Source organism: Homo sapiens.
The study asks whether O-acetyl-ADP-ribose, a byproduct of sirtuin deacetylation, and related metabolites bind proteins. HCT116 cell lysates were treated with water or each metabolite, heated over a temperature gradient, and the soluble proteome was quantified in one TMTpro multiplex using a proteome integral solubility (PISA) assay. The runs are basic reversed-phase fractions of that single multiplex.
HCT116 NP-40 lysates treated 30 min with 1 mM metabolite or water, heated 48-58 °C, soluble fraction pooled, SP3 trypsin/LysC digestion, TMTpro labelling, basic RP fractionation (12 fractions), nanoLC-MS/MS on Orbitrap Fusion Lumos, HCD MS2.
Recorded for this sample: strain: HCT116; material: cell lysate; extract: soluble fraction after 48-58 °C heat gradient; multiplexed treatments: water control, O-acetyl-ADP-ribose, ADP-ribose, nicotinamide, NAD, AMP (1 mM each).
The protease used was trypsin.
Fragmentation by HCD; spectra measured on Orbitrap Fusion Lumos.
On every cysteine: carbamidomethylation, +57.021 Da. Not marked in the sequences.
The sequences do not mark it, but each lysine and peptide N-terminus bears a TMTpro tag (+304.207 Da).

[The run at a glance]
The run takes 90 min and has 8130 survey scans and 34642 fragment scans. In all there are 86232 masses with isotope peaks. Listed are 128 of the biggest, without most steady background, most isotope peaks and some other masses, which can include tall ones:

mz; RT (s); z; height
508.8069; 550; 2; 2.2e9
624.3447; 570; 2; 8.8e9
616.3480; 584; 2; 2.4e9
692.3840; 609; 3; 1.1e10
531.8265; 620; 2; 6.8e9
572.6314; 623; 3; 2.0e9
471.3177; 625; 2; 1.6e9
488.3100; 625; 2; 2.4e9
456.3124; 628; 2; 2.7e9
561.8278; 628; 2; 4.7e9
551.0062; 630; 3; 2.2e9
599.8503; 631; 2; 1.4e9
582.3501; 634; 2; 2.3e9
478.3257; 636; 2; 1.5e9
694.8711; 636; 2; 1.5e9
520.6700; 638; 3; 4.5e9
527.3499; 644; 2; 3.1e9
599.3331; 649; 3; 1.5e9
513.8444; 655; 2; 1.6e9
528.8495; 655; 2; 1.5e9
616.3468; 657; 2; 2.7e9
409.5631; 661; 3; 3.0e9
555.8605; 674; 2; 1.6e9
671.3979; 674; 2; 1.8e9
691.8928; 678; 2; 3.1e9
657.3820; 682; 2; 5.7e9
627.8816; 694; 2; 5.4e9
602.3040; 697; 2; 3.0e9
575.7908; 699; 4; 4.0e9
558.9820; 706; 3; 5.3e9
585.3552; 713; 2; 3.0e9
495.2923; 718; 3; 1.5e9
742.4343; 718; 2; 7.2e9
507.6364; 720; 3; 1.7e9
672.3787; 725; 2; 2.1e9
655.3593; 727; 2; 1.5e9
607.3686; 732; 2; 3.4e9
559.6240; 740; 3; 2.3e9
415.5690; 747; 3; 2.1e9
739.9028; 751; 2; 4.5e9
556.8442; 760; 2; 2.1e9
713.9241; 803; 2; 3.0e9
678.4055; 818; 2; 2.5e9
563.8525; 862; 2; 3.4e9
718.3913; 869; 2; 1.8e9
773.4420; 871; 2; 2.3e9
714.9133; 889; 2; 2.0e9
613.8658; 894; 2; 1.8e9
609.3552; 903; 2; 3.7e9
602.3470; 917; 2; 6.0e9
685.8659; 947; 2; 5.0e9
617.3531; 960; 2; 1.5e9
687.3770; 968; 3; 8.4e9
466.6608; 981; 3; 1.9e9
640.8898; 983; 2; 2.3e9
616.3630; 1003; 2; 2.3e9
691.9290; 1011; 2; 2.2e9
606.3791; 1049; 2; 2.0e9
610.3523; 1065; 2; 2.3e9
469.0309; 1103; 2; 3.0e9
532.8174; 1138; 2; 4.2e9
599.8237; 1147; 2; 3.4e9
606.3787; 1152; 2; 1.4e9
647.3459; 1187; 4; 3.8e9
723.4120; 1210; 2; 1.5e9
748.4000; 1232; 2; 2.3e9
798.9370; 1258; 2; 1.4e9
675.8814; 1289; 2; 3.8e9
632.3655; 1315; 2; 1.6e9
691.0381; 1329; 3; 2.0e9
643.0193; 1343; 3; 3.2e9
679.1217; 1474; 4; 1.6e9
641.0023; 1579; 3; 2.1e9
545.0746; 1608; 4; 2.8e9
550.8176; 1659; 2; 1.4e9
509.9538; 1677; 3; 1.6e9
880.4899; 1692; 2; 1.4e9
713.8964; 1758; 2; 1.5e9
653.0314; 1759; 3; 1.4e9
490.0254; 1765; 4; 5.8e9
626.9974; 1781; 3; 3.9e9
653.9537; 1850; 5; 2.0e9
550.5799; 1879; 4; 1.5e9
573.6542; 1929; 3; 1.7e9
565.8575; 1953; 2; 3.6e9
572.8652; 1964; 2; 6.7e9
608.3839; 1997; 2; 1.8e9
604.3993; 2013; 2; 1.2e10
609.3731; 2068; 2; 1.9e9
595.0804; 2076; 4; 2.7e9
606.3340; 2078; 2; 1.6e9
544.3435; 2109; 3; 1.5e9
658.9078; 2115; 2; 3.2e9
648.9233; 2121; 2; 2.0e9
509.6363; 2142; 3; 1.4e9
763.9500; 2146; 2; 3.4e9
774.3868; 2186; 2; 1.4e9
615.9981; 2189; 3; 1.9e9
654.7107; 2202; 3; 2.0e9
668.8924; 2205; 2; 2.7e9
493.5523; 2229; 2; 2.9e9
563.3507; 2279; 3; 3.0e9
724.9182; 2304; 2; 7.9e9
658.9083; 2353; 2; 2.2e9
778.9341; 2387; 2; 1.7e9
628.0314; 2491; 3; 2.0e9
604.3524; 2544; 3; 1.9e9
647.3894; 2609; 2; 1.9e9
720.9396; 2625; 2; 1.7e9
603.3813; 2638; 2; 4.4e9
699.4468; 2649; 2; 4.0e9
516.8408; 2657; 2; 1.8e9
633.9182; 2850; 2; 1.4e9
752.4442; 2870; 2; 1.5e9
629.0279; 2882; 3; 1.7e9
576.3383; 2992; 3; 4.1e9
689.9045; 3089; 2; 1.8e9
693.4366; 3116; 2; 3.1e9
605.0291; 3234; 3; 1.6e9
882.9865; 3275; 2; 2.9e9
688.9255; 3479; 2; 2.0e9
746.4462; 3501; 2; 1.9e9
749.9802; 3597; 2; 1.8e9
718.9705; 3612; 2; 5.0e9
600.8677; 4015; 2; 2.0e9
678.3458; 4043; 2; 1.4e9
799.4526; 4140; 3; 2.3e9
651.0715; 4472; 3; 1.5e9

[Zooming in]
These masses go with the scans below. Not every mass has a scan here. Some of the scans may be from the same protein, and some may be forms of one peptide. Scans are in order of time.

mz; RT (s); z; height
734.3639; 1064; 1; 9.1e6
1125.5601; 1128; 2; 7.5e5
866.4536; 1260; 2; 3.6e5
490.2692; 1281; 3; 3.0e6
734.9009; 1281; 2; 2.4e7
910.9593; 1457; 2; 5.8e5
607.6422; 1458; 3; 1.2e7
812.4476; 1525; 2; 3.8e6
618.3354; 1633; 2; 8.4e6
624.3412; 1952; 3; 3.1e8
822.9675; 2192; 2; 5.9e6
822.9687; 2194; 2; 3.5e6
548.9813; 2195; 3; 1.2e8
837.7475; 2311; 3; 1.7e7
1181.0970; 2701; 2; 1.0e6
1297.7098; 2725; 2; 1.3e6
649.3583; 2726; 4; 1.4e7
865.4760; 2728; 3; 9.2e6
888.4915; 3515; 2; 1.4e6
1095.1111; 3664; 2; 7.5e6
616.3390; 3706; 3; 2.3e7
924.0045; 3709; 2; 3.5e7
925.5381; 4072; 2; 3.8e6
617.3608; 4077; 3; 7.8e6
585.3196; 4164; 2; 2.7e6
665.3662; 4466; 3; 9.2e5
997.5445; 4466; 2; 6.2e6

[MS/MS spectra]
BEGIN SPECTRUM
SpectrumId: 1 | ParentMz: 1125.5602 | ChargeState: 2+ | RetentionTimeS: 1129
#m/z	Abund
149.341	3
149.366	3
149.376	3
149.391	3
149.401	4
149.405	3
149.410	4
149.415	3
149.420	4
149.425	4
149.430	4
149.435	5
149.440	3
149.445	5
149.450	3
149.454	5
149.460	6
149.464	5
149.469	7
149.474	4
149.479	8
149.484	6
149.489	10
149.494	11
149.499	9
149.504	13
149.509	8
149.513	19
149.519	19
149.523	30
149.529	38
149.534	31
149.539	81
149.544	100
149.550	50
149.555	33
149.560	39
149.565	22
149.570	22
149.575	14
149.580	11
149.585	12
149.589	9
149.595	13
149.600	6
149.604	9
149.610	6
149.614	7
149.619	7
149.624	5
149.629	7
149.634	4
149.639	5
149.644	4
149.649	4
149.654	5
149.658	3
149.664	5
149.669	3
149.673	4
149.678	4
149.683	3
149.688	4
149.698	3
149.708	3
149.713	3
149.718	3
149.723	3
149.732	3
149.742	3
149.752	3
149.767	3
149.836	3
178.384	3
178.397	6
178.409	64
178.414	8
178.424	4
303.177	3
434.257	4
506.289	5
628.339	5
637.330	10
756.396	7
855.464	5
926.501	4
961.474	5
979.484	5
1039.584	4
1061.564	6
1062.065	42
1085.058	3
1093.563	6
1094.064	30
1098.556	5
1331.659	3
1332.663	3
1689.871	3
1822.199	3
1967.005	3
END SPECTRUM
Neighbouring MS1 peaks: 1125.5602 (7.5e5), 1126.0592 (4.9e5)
Top hit: EGHQVALLSGEM[+15.9949]M[+15.9949]VEQR
Confidence: 90%
Also possible: none
From: ATP-dependent RNA helicase DDX19A (DDX19A, Q9NUU7) (or a close relative)
Fragment assignments: y(2) = 303.177; b(1) = 434.257; b(3) = 628.339; b(4) = 756.396; b(5) = 855.464; b(6) = 926.501; b(7) = 1039.584; parent-64^2+ = 1093.563; y(12)-64 = 1331.659; y(12)-64 isotope = 1332.663

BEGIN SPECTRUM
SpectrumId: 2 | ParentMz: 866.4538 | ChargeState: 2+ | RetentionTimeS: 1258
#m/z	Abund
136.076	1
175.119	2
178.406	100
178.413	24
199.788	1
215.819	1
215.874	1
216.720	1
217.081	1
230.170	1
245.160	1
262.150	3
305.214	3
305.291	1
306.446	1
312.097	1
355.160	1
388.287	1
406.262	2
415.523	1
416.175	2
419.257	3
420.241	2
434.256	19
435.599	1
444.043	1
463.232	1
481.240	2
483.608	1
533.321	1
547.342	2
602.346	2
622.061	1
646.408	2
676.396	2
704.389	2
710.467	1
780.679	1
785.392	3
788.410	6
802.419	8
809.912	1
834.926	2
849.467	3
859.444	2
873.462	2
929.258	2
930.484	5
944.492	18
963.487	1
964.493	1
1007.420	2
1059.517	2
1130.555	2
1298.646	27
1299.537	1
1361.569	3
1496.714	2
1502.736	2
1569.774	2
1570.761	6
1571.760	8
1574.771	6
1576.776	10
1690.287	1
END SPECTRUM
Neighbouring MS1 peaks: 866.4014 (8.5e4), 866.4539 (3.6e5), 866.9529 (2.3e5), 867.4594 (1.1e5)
Top hit: EPAADAAPGPSAAFR
Confidence: 99%
Also possible: none
From: General transcription factor 3C polypeptide 4 (GTF3C4, Q9UKN8)
Fragment assignments: y(1) = 175.119; intact tag = 305.214; internal PAAD = 355.160; a(1) = 406.262; b(1) = 434.256; internal PGPSAA = 481.240; b(3) = 602.346; y(8)-17 = 785.392; b(5) = 788.410; y(8) = 802.419; b(6) = 859.444; y(9) = 873.462; b(7) = 930.484; y(10) = 944.492; y(11) = 1059.517; y(12) = 1130.555; y(14) = 1298.646

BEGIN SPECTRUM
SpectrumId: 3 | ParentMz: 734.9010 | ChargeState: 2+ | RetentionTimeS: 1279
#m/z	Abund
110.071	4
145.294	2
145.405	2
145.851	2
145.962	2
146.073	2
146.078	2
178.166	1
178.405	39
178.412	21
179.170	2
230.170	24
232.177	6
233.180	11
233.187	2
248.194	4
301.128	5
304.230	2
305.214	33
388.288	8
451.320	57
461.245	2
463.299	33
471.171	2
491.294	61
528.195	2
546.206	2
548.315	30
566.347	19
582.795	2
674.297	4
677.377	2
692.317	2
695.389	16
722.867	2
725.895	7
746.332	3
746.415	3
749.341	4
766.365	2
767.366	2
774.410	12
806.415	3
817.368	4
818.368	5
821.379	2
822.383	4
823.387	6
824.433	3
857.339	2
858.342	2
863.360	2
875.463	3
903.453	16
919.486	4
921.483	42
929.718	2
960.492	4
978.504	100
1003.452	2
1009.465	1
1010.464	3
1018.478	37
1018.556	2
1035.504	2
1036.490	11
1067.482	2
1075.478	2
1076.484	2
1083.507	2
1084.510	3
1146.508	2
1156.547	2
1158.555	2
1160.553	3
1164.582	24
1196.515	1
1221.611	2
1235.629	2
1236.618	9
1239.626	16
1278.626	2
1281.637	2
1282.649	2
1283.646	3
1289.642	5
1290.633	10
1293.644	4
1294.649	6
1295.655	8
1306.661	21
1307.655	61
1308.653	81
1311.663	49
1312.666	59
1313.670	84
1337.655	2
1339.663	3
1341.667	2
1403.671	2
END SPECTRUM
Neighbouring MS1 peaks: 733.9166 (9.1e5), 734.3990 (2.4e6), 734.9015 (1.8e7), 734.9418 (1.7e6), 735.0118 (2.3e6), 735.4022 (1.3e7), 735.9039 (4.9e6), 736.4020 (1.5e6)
Top hit: WGPEEDK
Confidence: 99%
Also possible: none
From: SURP and G-patch domain-containing protein 1 (SUGP1, Q8IWZ8)
Fragment assignments: intact tag = 305.214; y(1) = 451.320; y(5)^2+ = 461.245; a(1) = 463.299; internal PEED = 471.171; b(1) = 491.294; b(2) = 548.315; y(2) = 566.347; y(3)-18 = 677.377; y(3) = 695.389; parent-18^2+ = 725.895; a(4) = 746.415; b(4) = 774.410; y(4)-18 = 806.415; y(4) = 824.433; a(5) = 875.463; b(5) = 903.453; y(5) = 921.483; y(6)-18 = 960.492; y(6) = 978.504; b(6) = 1018.478

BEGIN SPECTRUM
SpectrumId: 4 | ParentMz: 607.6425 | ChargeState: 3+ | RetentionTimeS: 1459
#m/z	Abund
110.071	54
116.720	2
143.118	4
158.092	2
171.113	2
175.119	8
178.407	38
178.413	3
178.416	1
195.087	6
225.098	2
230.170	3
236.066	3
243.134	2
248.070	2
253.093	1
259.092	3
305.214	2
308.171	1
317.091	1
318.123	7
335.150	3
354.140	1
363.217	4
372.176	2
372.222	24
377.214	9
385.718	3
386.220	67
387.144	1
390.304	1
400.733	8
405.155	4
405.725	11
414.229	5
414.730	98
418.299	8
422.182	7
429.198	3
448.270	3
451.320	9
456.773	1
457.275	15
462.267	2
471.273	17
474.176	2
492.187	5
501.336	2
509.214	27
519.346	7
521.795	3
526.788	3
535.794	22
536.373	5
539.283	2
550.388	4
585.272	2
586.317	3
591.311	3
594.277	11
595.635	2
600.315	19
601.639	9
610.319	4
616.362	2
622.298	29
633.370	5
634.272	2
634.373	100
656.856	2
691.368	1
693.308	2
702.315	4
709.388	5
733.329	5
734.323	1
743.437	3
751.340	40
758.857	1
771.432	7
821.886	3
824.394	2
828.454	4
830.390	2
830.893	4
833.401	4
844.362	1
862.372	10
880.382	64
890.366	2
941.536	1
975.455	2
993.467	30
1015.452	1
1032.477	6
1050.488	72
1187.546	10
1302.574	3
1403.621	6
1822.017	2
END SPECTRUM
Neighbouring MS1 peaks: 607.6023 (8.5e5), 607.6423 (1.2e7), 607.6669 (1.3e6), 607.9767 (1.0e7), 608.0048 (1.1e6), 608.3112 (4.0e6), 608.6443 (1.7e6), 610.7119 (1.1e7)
Top hit: LTDHGLEEISSCR
Confidence: 99%
Also possible: none
From: STAM-binding protein (STAMBP, O95630)
Fragment assignments: immonium H = 110.071; internal GL-28 = 143.118; y(1)-17 = 158.092; internal GL = 171.113; y(1) = 175.119; internal HG = 195.087; internal DH-28 = 225.098; internal LE = 243.134; internal SC = 248.070; internal DH = 253.093; internal EE = 259.092; intact tag = 305.214; internal HGL = 308.171; y(2)-17 = 318.123; y(2) = 335.150; internal TDH = 354.140; internal LEE = 372.176; b(4)-18^2+ = 377.214; b(4)^2+ = 386.220; a(1) = 390.304; y(3)-17 = 405.155; b(5)-18^2+ = 405.725; b(5)^2+ = 414.730; b(1) = 418.299; y(3) = 422.182; internal GLEE = 429.198; b(6)-18^2+ = 462.267; b(6)^2+ = 471.273; y(4)-17 = 492.187; b(2)-18 = 501.336; y(4) = 509.214; b(2) = 519.346; b(7)-18^2+ = 526.788; b(7)^2+ = 535.794; y(10)-18^2+ = 585.272; b(8)-18^2+ = 591.311; y(10)^2+ = 594.277; b(8)^2+ = 600.315; parent-18^3+ = 601.639; b(3)-18 = 616.362; y(5) = 622.298; b(3) = 634.373; b(9)^2+ = 656.856; b(10)-18^2+ = 691.368; y(12)-18^2+ = 693.308; y(12)^2+ = 702.315; y(6)-18 = 733.329; a(4) = 743.437; y(6) = 751.340; b(4) = 771.432; b(5) = 828.454; y(7)-18 = 862.372; y(7) = 880.382; b(6) = 941.536; y(8)-18 = 975.455; y(8) = 993.467; y(9)-18 = 1032.477; y(9) = 1050.488; y(10) = 1187.546; y(11) = 1302.574; y(12) = 1403.621

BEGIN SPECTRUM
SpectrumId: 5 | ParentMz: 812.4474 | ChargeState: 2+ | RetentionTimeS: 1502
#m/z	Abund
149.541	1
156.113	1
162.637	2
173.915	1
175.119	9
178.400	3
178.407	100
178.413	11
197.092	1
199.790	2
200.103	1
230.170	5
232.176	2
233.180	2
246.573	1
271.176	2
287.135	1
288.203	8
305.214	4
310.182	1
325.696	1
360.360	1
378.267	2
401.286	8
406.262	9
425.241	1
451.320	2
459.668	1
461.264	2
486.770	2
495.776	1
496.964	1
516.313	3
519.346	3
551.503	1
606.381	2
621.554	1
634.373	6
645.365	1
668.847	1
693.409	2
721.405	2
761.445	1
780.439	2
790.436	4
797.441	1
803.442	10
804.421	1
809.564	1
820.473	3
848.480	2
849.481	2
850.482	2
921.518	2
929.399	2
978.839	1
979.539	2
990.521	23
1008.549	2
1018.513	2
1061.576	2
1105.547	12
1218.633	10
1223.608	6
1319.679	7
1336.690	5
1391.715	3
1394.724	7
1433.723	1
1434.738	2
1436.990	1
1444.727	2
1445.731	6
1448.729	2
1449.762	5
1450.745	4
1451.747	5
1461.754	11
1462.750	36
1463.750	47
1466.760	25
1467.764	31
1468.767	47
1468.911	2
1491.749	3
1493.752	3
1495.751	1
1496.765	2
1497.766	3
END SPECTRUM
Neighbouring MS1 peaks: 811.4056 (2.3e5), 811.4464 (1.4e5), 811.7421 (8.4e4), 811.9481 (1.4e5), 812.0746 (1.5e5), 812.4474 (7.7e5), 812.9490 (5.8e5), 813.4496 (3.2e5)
Top hit: no confident match

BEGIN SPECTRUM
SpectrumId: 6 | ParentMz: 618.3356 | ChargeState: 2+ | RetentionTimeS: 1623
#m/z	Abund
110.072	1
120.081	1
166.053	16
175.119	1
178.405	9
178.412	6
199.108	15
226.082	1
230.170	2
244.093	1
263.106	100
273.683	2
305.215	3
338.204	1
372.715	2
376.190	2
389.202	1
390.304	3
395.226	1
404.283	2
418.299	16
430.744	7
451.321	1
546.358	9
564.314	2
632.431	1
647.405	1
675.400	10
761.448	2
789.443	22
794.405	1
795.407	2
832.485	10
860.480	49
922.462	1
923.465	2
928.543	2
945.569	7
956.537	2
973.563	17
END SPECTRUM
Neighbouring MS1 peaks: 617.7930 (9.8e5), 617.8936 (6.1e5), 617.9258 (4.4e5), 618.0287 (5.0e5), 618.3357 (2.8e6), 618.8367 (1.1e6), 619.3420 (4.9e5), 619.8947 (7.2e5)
Top hit: IQENALPM[+15.9949]
Confidence: 99%
Also possible: none
From: ATP-dependent RNA helicase DDX19A (DDX19A, Q9NUU7)
Fragment assignments: y(1) = 166.053; y(2)-64 = 199.108; internal EN-18 = 226.082; internal EN = 244.093; y(2) = 263.106; intact tag = 305.215; y(3) = 376.190; a(1) = 390.304; b(1) = 418.299; b(2) = 546.358; a(3) = 647.405; b(3) = 675.400; a(4) = 761.448; b(4) = 789.443; a(5) = 832.485; b(5) = 860.480; a(6) = 945.569; b(6)-17 = 956.537; b(6) = 973.563

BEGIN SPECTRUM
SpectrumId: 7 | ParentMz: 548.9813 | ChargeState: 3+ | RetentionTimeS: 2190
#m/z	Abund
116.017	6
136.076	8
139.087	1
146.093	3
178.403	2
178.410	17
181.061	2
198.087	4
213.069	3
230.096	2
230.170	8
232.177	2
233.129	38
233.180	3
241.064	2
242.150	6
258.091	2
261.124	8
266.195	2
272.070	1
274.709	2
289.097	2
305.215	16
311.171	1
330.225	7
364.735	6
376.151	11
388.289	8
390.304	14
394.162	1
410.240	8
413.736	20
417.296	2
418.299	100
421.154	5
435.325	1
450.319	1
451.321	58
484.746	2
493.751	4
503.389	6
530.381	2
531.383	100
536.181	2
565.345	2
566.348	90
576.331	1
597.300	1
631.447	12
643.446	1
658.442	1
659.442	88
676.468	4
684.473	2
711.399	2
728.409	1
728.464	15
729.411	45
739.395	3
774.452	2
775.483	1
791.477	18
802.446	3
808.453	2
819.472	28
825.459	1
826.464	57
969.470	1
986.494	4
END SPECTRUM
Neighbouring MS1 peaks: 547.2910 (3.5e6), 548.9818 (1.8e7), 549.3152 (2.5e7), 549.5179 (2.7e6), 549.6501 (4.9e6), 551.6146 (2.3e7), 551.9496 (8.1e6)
Top hit: LLQCPYDK
Confidence: 99%
Also possible: none
From: Gametocyte-specific factor 1 (GTSF1, Q8WW33)
Fragment assignments: immonium Y = 136.076; internal CP-28 = 230.096; internal PY-28 = 233.129; internal LQ = 242.150; internal CP = 258.091; internal PY = 261.124; internal QC = 289.097; intact tag = 305.215; internal PYD = 376.151; a(1) = 390.304; y(4)^2+ = 413.736; b(1) = 418.299; internal CPY = 421.154; y(1) = 451.321; y(5)-18^2+ = 484.746; y(5)^2+ = 493.751; a(2) = 503.389; b(2) = 531.383; internal CPYD = 536.181; y(2) = 566.348; a(3) = 631.447; b(3) = 659.442; y(3)-18 = 711.399; y(3) = 729.411; a(4) = 791.477; b(4)-17 = 802.446; y(4)-18 = 808.453; b(4) = 819.472; y(4) = 826.464; y(5)-17 = 969.470; y(5) = 986.494

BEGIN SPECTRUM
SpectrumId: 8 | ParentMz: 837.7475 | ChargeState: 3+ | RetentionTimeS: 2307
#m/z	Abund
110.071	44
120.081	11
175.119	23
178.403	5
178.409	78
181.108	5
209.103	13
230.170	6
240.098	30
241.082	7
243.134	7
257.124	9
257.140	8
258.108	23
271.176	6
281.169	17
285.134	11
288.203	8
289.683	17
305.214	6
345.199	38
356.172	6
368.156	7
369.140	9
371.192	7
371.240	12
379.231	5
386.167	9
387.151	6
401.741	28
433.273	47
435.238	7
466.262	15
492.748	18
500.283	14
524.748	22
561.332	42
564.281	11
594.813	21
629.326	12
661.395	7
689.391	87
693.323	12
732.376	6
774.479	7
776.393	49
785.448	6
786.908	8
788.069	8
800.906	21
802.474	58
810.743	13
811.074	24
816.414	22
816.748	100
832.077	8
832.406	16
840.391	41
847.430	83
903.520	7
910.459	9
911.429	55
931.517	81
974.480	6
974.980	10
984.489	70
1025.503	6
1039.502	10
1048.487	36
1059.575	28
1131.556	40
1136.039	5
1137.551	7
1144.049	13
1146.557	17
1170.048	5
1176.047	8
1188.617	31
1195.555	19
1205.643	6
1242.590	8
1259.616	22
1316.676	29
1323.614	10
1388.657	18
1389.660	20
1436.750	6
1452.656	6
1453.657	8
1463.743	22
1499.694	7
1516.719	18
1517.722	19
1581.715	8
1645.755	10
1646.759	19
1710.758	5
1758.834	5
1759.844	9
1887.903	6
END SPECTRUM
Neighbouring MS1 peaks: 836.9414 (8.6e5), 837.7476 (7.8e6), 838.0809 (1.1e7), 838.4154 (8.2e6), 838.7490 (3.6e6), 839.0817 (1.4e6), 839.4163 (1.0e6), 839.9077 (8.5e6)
Top hit: QQQLEQEQFHAFEEM[+15.9949]IR
Confidence: 99%
Also possible: none
From: STAM-binding protein (STAMBP, O95630)
Fragment assignments: immonium H = 110.071; immonium F = 120.081; y(1) = 175.119; y(2)-17 = 271.176; y(2) = 288.203; intact tag = 305.214; internal FHA = 356.172; internal QEQ-18 = 368.156; internal EQE-18 = 369.140; internal QLE = 371.192; y(3)-64 = 371.240; internal QEQ = 386.167; internal EQE = 387.151; b(1) = 433.273; y(3) = 435.238; y(8)-64^2+ = 492.748; y(4)-64 = 500.283; y(8)^2+ = 524.748; b(2) = 561.332; y(4) = 564.281; y(5)-64 = 629.326; a(3) = 661.395; b(3) = 689.391; y(5) = 693.323; a(4) = 774.479; y(6)-64 = 776.393; b(4)-17 = 785.448; b(10)^2+ = 800.906; b(4) = 802.474; parent-64^3+ = 816.414; parent-17^3+ = 832.077; parent-17^3+ isotope = 832.406; y(6) = 840.391; y(7)-64 = 847.430; a(5) = 903.520; y(7) = 911.429; b(5) = 931.517; b(13)^2+ = 974.480; b(13)^2+ isotope = 974.980; y(8)-64 = 984.489; y(8) = 1048.487; b(6) = 1059.575; y(9)-64 = 1131.556; b(7) = 1188.617; y(9) = 1195.555; y(10)-64 = 1259.616; b(8) = 1316.676; y(10) = 1323.614; y(11)-64 = 1388.657; y(11)-64 isotope = 1389.660; y(11) = 1452.656; y(11) isotope = 1453.657; b(9) = 1463.743; y(12)-64 = 1516.719; y(12)-64 isotope = 1517.722; y(13)-64 = 1645.755; y(13)-64 isotope = 1646.759; y(14)-64 = 1758.834; y(14)-64 isotope = 1759.844

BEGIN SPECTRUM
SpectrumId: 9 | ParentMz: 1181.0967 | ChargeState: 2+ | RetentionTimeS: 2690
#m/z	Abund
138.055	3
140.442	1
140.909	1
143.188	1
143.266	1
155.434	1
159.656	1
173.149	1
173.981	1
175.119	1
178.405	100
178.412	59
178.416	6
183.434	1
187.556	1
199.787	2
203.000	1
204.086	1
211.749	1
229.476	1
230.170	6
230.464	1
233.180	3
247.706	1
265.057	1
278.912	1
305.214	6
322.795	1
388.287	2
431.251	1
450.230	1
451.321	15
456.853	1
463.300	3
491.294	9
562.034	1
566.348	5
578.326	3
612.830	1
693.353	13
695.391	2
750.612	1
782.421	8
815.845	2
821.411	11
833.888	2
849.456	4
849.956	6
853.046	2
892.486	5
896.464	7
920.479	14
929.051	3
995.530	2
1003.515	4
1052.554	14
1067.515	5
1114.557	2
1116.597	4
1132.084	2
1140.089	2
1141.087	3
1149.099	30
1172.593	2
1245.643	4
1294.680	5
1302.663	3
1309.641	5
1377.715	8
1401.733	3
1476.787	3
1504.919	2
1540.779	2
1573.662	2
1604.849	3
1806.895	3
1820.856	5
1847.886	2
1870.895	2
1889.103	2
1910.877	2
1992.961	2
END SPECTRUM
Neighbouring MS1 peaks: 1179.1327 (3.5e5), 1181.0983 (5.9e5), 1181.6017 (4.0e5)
Top hit: WSDQVM[+15.9949]LEGVNSEDK
Confidence: 99%
Also possible: none
From: Rap guanine nucleotide exchange factor 1 (RAPGEF1, Q13905)
Fragment assignments: intact tag = 305.214; y(1) = 451.321; a(1) = 463.300; b(1) = 491.294; y(2) = 566.348; b(2) = 578.326; b(3) = 693.353; y(3) = 695.391; y(4) = 782.421; b(4) = 821.411; a(5) = 892.486; y(5) = 896.464; b(5) = 920.479; y(6) = 995.530; b(6)-64 = 1003.515; y(7) = 1052.554; b(6) = 1067.515; b(7)-64 = 1116.597; parent-64^2+ = 1149.099; parent-17^2+ = 1172.593; b(8)-64 = 1245.643; y(9) = 1294.680; b(9)-64 = 1302.663; b(8) = 1309.641; y(10)-64 = 1377.715; b(10)-64 = 1401.733; y(11)-64 = 1476.787; y(11) = 1540.779; y(12)-64 = 1604.849; y(14)-64 = 1806.895; y(14) = 1870.895; b(14) = 1910.877

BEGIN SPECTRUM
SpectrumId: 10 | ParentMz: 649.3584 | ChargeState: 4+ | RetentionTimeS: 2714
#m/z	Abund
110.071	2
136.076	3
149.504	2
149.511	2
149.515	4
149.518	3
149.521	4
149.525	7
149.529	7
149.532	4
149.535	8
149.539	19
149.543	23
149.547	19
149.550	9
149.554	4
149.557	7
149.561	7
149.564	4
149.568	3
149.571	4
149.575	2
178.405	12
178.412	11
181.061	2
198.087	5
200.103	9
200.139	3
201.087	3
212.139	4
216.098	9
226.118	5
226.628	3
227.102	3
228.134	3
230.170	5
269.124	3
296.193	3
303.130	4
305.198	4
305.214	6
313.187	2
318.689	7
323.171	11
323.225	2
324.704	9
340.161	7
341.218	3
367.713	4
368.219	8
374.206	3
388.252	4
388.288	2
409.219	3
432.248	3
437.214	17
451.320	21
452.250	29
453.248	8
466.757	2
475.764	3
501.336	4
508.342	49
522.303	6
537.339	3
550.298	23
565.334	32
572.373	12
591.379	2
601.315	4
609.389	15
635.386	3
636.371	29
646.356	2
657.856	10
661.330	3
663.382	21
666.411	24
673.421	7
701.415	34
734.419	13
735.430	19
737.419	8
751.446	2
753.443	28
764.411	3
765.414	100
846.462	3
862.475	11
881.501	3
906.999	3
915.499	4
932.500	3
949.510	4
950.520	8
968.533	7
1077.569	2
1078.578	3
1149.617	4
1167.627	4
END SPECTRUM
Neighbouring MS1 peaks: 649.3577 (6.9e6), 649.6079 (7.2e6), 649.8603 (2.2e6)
Top hit: M[+15.9949]LAEPPQNLIAQSQSGTGK
Confidence: 99%
Also possible: none
From: ATP-dependent RNA helicase DDX19A (DDX19A, Q9NUU7) (or a close relative)
Fragment assignments: internal QS-18 = 198.087; internal AQ = 200.103; internal NL-28 = 200.139; internal AE = 201.087; internal QS = 216.098; internal PQ = 226.118; internal EP = 227.102; internal NL = 228.134; y(3)-18^2+ = 296.193; internal SQS = 303.130; y(3)^2+ = 305.198; intact tag = 305.214; internal IAQ = 313.187; internal PPQ = 323.171; y(4)-18^2+ = 324.704; internal PQN = 340.161; internal NLI = 341.218; y(5)-18^2+ = 368.219; y(6)-18^2+ = 432.248; internal PPQN = 437.214; y(1) = 451.320; b(1) = 452.250; internal PQNL = 453.248; y(7)-18^2+ = 475.764; b(2)-64 = 501.336; y(2) = 508.342; a(2) = 537.339; internal PPQNL = 550.298; b(2) = 565.334; b(3)-64 = 572.373; y(3)-18 = 591.379; y(3) = 609.389; b(3) = 636.371; internal PPQNLI = 663.382; y(4) = 666.411; b(4)-64 = 701.415; y(5)-18 = 735.430; a(4) = 737.419; y(5) = 753.443; b(4) = 765.414; y(6) = 881.501; y(15)-17^2+ = 906.999; y(15)^2+ = 915.499; y(7)-18 = 950.520; y(7) = 968.533; y(8)-18 = 1078.578; y(9)-18 = 1149.617; y(9) = 1167.627

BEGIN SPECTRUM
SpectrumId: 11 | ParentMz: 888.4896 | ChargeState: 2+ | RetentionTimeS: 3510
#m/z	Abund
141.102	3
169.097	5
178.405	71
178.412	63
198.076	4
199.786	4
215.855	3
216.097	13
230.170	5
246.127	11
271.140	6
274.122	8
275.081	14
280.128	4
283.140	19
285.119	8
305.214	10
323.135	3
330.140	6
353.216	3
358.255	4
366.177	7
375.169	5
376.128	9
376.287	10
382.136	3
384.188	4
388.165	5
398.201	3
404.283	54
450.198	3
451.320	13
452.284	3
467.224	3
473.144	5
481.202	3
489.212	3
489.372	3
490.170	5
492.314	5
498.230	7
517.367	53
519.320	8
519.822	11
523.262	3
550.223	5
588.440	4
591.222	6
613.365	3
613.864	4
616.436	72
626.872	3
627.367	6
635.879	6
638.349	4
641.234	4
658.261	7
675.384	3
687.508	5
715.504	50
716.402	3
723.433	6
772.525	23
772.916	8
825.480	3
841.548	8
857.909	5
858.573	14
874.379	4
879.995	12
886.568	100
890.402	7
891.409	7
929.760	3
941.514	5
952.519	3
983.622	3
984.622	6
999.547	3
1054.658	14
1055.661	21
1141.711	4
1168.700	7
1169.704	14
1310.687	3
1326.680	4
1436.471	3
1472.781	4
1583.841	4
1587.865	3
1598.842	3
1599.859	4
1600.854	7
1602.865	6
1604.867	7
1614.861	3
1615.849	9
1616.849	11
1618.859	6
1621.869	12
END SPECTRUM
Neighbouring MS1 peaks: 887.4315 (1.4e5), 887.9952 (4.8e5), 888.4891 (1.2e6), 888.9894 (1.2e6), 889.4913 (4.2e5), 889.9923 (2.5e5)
Top hit: VIVVGNPANTNCLT
Confidence: 99%
Also possible: none
From: Malate dehydrogenase, cytoplasmic (MDH1, P40925)
Fragment assignments: internal VGN = 271.140; internal NPA = 283.140; intact tag = 305.214; internal NTN = 330.140; y(3)-18 = 375.169; internal TNC = 376.128; a(1) = 376.287; internal PANT = 384.188; internal NCL = 388.165; b(1) = 404.283; y(4)-18 = 489.212; a(2) = 489.372; internal NTNC = 490.170; internal PANTN = 498.230; b(2) = 517.367; a(3) = 588.440; b(3) = 616.436; internal PANTNC = 658.261; a(4) = 687.508; b(4) = 715.504; b(5) = 772.525; a(6) = 858.573; b(6) = 886.568; y(8) = 890.402; y(8) isotope = 891.409; b(7) = 983.622; b(8) = 1054.658; b(9) = 1168.700

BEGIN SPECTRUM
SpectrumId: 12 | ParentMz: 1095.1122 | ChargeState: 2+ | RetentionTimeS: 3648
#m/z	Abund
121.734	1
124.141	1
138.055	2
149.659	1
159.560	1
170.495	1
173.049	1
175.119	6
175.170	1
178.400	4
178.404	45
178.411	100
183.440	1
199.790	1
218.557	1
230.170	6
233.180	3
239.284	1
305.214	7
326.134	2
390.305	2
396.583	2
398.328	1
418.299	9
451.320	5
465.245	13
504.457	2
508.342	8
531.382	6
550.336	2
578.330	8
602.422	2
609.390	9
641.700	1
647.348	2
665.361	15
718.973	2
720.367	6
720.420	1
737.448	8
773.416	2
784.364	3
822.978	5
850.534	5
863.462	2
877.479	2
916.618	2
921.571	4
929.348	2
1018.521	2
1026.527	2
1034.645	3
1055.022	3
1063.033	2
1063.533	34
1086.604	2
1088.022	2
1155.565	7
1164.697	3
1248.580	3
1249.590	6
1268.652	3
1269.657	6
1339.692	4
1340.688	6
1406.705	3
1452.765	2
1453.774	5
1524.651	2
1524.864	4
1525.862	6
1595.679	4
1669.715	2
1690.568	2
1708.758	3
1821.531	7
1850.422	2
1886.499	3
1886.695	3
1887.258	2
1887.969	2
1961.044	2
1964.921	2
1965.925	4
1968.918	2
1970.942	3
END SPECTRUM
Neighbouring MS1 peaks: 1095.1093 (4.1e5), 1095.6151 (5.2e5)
Top hit: CLSPTYELALQTGK
Confidence: 99%
Also possible: none
From: ATP-dependent RNA helicase DDX19A (DDX19A, Q9NUU7) (or a close relative)
Fragment assignments: intact tag = 305.214; y(1) = 451.320; b(1) = 465.245; y(2) = 508.342; a(2) = 550.336; b(2) = 578.330; y(3) = 609.390; b(3)-18 = 647.348; b(3) = 665.361; y(4)-17 = 720.420; y(4) = 737.448; y(5) = 850.534; b(5) = 863.462; y(6) = 921.571; b(6) = 1026.527; y(7) = 1034.645; parent-17^2+ = 1086.604; b(7) = 1155.565; b(8) = 1268.652; b(9) = 1339.692; b(10) = 1452.765; y(11) = 1524.864; y(11) isotope = 1525.862

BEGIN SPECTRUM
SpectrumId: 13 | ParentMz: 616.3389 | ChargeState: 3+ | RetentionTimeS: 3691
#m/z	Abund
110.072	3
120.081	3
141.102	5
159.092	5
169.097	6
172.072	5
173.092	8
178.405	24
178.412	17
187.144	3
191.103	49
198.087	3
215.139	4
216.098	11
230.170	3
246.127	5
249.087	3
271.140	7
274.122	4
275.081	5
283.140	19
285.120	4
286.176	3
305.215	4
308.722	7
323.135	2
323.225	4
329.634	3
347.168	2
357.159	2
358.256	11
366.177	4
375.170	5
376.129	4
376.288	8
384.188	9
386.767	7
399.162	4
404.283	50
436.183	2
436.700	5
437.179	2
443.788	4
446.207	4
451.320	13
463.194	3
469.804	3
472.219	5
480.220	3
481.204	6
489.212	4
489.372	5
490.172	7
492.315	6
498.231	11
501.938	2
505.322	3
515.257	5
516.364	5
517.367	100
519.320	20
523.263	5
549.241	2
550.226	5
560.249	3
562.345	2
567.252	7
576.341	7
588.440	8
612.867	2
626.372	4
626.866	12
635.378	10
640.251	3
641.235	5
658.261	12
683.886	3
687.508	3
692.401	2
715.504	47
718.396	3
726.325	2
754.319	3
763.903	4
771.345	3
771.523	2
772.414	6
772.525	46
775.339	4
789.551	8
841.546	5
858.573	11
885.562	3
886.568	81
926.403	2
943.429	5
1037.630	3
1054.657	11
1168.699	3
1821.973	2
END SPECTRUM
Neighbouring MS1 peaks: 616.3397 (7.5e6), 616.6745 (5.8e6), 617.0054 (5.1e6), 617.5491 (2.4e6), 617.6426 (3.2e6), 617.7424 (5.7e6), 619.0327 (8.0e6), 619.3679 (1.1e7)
Relative to scan 11, the neutral mass is about 71.03 Da heavier. The peaks in common include scan 11's b(1), b(2), b(4), b(5), b(6), b(8) and b(9).
Top hit: VIVVGNPANTNCLTA
Confidence: 99%
Also possible: none
From: Malate dehydrogenase, cytoplasmic (MDH1, P40925)
Fragment assignments: internal PA-28 = 141.102; internal PA = 169.097; internal GN = 172.072; y(2)-18 = 173.092; internal LT-28 = 187.144; y(2) = 191.103; internal NT-18 = 198.087; internal LT = 215.139; internal NT = 216.098; internal CL-28 = 246.127; internal VGN = 271.140; internal CL = 274.122; internal NC = 275.081; internal NPA = 283.140; y(3)-18 = 286.176; intact tag = 305.215; internal CLT-18 = 357.159; internal CLT = 375.170; internal TNC = 376.129; a(1) = 376.288; internal PANT = 384.188; b(1) = 404.283; y(4)-18 = 446.207; internal TNCL = 489.212; a(2) = 489.372; internal NTNC = 490.172; internal PANTN = 498.231; b(2) = 517.367; y(5)-18 = 560.249; a(3) = 588.440; internal PANTNC = 658.261; a(4) = 687.508; b(4) = 715.504; b(5) = 772.525; y(7)-18 = 775.339; a(6) = 858.573; b(6) = 886.568; y(9)-18 = 943.429; b(8)-17 = 1037.630; b(8) = 1054.657; b(9) = 1168.699

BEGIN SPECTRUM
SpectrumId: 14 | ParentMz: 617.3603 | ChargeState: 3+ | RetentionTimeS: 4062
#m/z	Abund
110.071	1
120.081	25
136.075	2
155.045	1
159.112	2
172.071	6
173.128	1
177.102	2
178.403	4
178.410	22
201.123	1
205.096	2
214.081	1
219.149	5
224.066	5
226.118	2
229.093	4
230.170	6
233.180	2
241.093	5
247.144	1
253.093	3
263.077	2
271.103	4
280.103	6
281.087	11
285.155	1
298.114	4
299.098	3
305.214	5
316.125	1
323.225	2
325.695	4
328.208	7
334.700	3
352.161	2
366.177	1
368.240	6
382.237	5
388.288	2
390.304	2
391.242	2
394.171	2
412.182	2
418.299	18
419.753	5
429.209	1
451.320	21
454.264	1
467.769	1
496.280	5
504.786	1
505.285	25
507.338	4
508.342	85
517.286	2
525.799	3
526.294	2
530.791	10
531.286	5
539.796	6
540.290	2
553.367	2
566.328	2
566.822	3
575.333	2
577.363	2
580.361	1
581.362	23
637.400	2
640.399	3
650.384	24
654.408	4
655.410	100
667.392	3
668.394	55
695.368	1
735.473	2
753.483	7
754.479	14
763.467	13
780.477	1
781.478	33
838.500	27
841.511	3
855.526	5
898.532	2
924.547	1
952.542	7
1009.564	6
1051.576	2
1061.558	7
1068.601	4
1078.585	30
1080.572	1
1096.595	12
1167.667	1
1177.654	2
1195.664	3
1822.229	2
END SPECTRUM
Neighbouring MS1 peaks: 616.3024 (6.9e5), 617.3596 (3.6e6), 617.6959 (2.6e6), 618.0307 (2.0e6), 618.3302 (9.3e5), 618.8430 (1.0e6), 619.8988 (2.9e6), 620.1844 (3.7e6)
Top hit: LYSIGNGSVFGK
Confidence: 99%
Also possible: none
From: Malate dehydrogenase, cytoplasmic (MDH1, P40925)
Fragment assignments: immonium F = 120.081; immonium Y = 136.075; internal GN = 172.071; internal SI-28 = 173.128; internal FG-28 = 177.102; internal SI = 201.123; internal FG = 205.096; internal VF-28 = 219.149; internal GNG = 229.093; internal VF = 247.144; internal IGN = 285.155; intact tag = 305.214; internal GNGS = 316.125; y(3)^2+ = 328.208; a(1) = 390.304; b(1) = 418.299; y(1) = 451.320; y(2) = 508.342; y(8)-18^2+ = 526.294; a(2) = 553.367; b(2) = 581.362; y(3)-18 = 637.400; a(3) = 640.399; b(3)-18 = 650.384; y(3) = 655.410; b(3) = 668.394; a(4) = 753.483; y(4) = 754.479; b(4)-18 = 763.467; b(4) = 781.478; b(5) = 838.500; y(5) = 841.511; y(6) = 898.532; a(6) = 924.547; b(6) = 952.542; b(7) = 1009.564; a(8) = 1068.601; b(8)-18 = 1078.585; b(8) = 1096.595; a(9) = 1167.667; b(9)-18 = 1177.654; b(9) = 1195.664

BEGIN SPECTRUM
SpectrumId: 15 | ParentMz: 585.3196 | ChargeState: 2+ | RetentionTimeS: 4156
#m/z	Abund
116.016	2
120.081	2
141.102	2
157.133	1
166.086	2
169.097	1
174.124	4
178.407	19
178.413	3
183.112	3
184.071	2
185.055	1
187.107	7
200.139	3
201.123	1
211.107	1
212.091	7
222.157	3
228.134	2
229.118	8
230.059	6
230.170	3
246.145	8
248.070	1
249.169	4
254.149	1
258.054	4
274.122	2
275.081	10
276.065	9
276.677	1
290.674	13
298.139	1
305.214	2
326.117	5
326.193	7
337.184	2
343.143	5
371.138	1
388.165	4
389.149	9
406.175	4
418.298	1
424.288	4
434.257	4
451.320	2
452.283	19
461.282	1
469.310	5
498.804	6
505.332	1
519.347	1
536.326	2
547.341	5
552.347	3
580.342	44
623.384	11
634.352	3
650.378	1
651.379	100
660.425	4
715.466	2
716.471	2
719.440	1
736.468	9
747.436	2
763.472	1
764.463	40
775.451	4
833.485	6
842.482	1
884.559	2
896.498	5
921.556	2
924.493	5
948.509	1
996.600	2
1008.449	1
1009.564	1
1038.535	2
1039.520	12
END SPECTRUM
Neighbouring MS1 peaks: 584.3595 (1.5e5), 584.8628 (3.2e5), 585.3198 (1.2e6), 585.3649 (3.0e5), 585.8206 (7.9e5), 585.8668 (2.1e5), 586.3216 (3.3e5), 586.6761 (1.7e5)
Top hit: FQALCNL
Confidence: 99%
Also possible: none
From: ATP-dependent RNA helicase DDX19A (DDX19A, Q9NUU7) (or a close relative)
Fragment assignments: immonium F = 120.081; y(2)-18 = 228.134; y(2)-17 = 229.118; y(2) = 246.145; internal LC = 274.122; internal CN = 275.081; intact tag = 305.214; y(3)-18 = 388.165; y(3)-17 = 389.149; y(3) = 406.175; a(1) = 424.288; b(1) = 452.283; a(2) = 552.347; b(2) = 580.342; a(3) = 623.384; b(3)-17 = 634.352; b(3) = 651.379; a(4) = 736.468; b(4)-17 = 747.436; b(4) = 764.463; a(5) = 896.498; b(5) = 924.493; b(6) = 1038.535

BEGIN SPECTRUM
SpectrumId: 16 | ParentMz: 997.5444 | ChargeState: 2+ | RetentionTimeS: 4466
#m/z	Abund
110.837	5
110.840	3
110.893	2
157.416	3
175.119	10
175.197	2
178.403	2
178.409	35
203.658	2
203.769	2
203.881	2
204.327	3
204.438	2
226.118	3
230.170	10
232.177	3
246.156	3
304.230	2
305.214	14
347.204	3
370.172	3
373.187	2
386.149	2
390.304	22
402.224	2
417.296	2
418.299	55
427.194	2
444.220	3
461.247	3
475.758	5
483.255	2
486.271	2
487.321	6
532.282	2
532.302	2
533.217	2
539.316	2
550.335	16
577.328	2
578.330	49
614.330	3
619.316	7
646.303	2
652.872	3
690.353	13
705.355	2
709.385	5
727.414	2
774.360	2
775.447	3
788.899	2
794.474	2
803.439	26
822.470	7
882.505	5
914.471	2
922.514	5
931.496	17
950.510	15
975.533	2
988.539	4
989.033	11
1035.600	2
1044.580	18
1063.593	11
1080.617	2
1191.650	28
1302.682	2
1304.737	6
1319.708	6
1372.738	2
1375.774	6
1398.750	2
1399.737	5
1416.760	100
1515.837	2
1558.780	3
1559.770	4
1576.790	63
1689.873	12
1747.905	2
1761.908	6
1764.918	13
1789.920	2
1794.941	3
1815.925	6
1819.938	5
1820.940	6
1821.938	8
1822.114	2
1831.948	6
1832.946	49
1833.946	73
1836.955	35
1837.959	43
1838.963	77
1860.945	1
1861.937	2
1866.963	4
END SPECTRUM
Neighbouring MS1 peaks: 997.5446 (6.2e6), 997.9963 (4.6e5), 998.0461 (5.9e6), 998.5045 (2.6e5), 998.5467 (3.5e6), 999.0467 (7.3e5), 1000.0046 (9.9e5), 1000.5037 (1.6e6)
Top hit: LCPQFLQLASANTAR
Confidence: 99%
Also possible: none
From: STAM-binding protein (STAMBP, O95630)
Fragment assignments: y(1) = 175.119; internal PQ = 226.118; y(2) = 246.156; intact tag = 305.214; y(3) = 347.204; internal PQF = 373.187; internal CPQ = 386.149; a(1) = 390.304; y(8)^2+ = 402.224; b(1) = 418.299; y(4)-17 = 444.220; y(4) = 461.247; internal PQFL = 486.271; y(5) = 532.282; internal CPQF = 533.217; a(2) = 550.335; b(2) = 578.330; internal PQFLQ = 614.330; y(6) = 619.316; y(7) = 690.353; internal PQFLQL = 727.414; a(4) = 775.447; y(14)^2+ = 788.899; b(4) = 803.439; y(9)-17 = 914.471; a(5) = 922.514; y(9) = 931.496; b(5) = 950.510; parent-18^2+ = 988.539; parent-17^2+ = 989.033; a(6) = 1035.600; y(10) = 1044.580; b(6) = 1063.593; b(7) = 1191.650; y(12)-17 = 1302.682; b(8) = 1304.737; y(12) = 1319.708; b(9) = 1375.774; y(13)-18 = 1398.750; y(13)-17 = 1399.737; y(13) = 1416.760; b(11)-18 = 1515.837; y(14)-18 = 1558.780; y(14)-17 = 1559.770; y(14) = 1576.790

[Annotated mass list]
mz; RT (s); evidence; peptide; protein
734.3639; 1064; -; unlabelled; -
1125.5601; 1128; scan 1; EGHQVALLSGEM[+15.9949]M[+15.9949]VEQR; DDX19A (or a close relative)
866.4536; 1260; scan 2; EPAADAAPGPSAAFR; GTF3C4
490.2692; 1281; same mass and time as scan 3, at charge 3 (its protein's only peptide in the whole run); WGPEEDK; SUGP1 (rests on one peptide)
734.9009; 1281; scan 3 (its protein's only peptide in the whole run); WGPEEDK; SUGP1 (rests on one peptide)
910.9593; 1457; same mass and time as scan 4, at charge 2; LTDHGLEEISSCR; STAMBP
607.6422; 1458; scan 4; LTDHGLEEISSCR; STAMBP
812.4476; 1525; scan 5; unlabelled; -
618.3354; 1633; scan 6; IQENALPM[+15.9949]; DDX19A
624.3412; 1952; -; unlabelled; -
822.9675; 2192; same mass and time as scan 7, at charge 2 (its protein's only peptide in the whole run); LLQCPYDK; GTSF1 (rests on one peptide)
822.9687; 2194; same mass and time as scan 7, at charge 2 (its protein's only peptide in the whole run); LLQCPYDK; GTSF1 (rests on one peptide)
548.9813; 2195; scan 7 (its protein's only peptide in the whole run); LLQCPYDK; GTSF1 (rests on one peptide)
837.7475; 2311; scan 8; QQQLEQEQFHAFEEM[+15.9949]IR; STAMBP
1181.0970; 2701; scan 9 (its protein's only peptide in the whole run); WSDQVM[+15.9949]LEGVNSEDK; RAPGEF1 (rests on one peptide)
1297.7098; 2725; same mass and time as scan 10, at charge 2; M[+15.9949]LAEPPQNLIAQSQSGTGK; DDX19A (or a close relative)
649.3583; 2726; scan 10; M[+15.9949]LAEPPQNLIAQSQSGTGK; DDX19A (or a close relative)
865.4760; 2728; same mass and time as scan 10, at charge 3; M[+15.9949]LAEPPQNLIAQSQSGTGK; DDX19A (or a close relative)
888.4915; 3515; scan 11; VIVVGNPANTNCLT; MDH1
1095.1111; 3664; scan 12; CLSPTYELALQTGK; DDX19A (or a close relative)
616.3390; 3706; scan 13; VIVVGNPANTNCLTA; MDH1
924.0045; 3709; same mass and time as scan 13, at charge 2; VIVVGNPANTNCLTA; MDH1
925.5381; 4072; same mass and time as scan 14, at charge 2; LYSIGNGSVFGK; MDH1
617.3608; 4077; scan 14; LYSIGNGSVFGK; MDH1
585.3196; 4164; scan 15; FQALCNL; DDX19A (or a close relative)
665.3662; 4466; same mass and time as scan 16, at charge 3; LCPQFLQLASANTAR; STAMBP
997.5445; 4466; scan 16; LCPQFLQLASANTAR; STAMBP

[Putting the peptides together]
- Scans 1, 6, 10, 12 and 15: 5 peptides of ATP-dependent RNA helicase DDX19A (DDX19A, Q9NUU7). These scans cover residues 117-143, 166-179, 320-326 and 355-371 of its 478 residues. 4 of the peptides could also come from a close relative.
- Scans 4, 8 and 16: 3 peptides of STAM-binding protein (STAMBP, O95630). These scans cover residues 154-170, 263-277 and 379-391 of its 424 residues.
- Scans 11, 13 and 14: 3 peptides of Malate dehydrogenase, cytoplasmic (MDH1, P40925). These scans cover residues 21-32 and 126-140 of its 334 residues.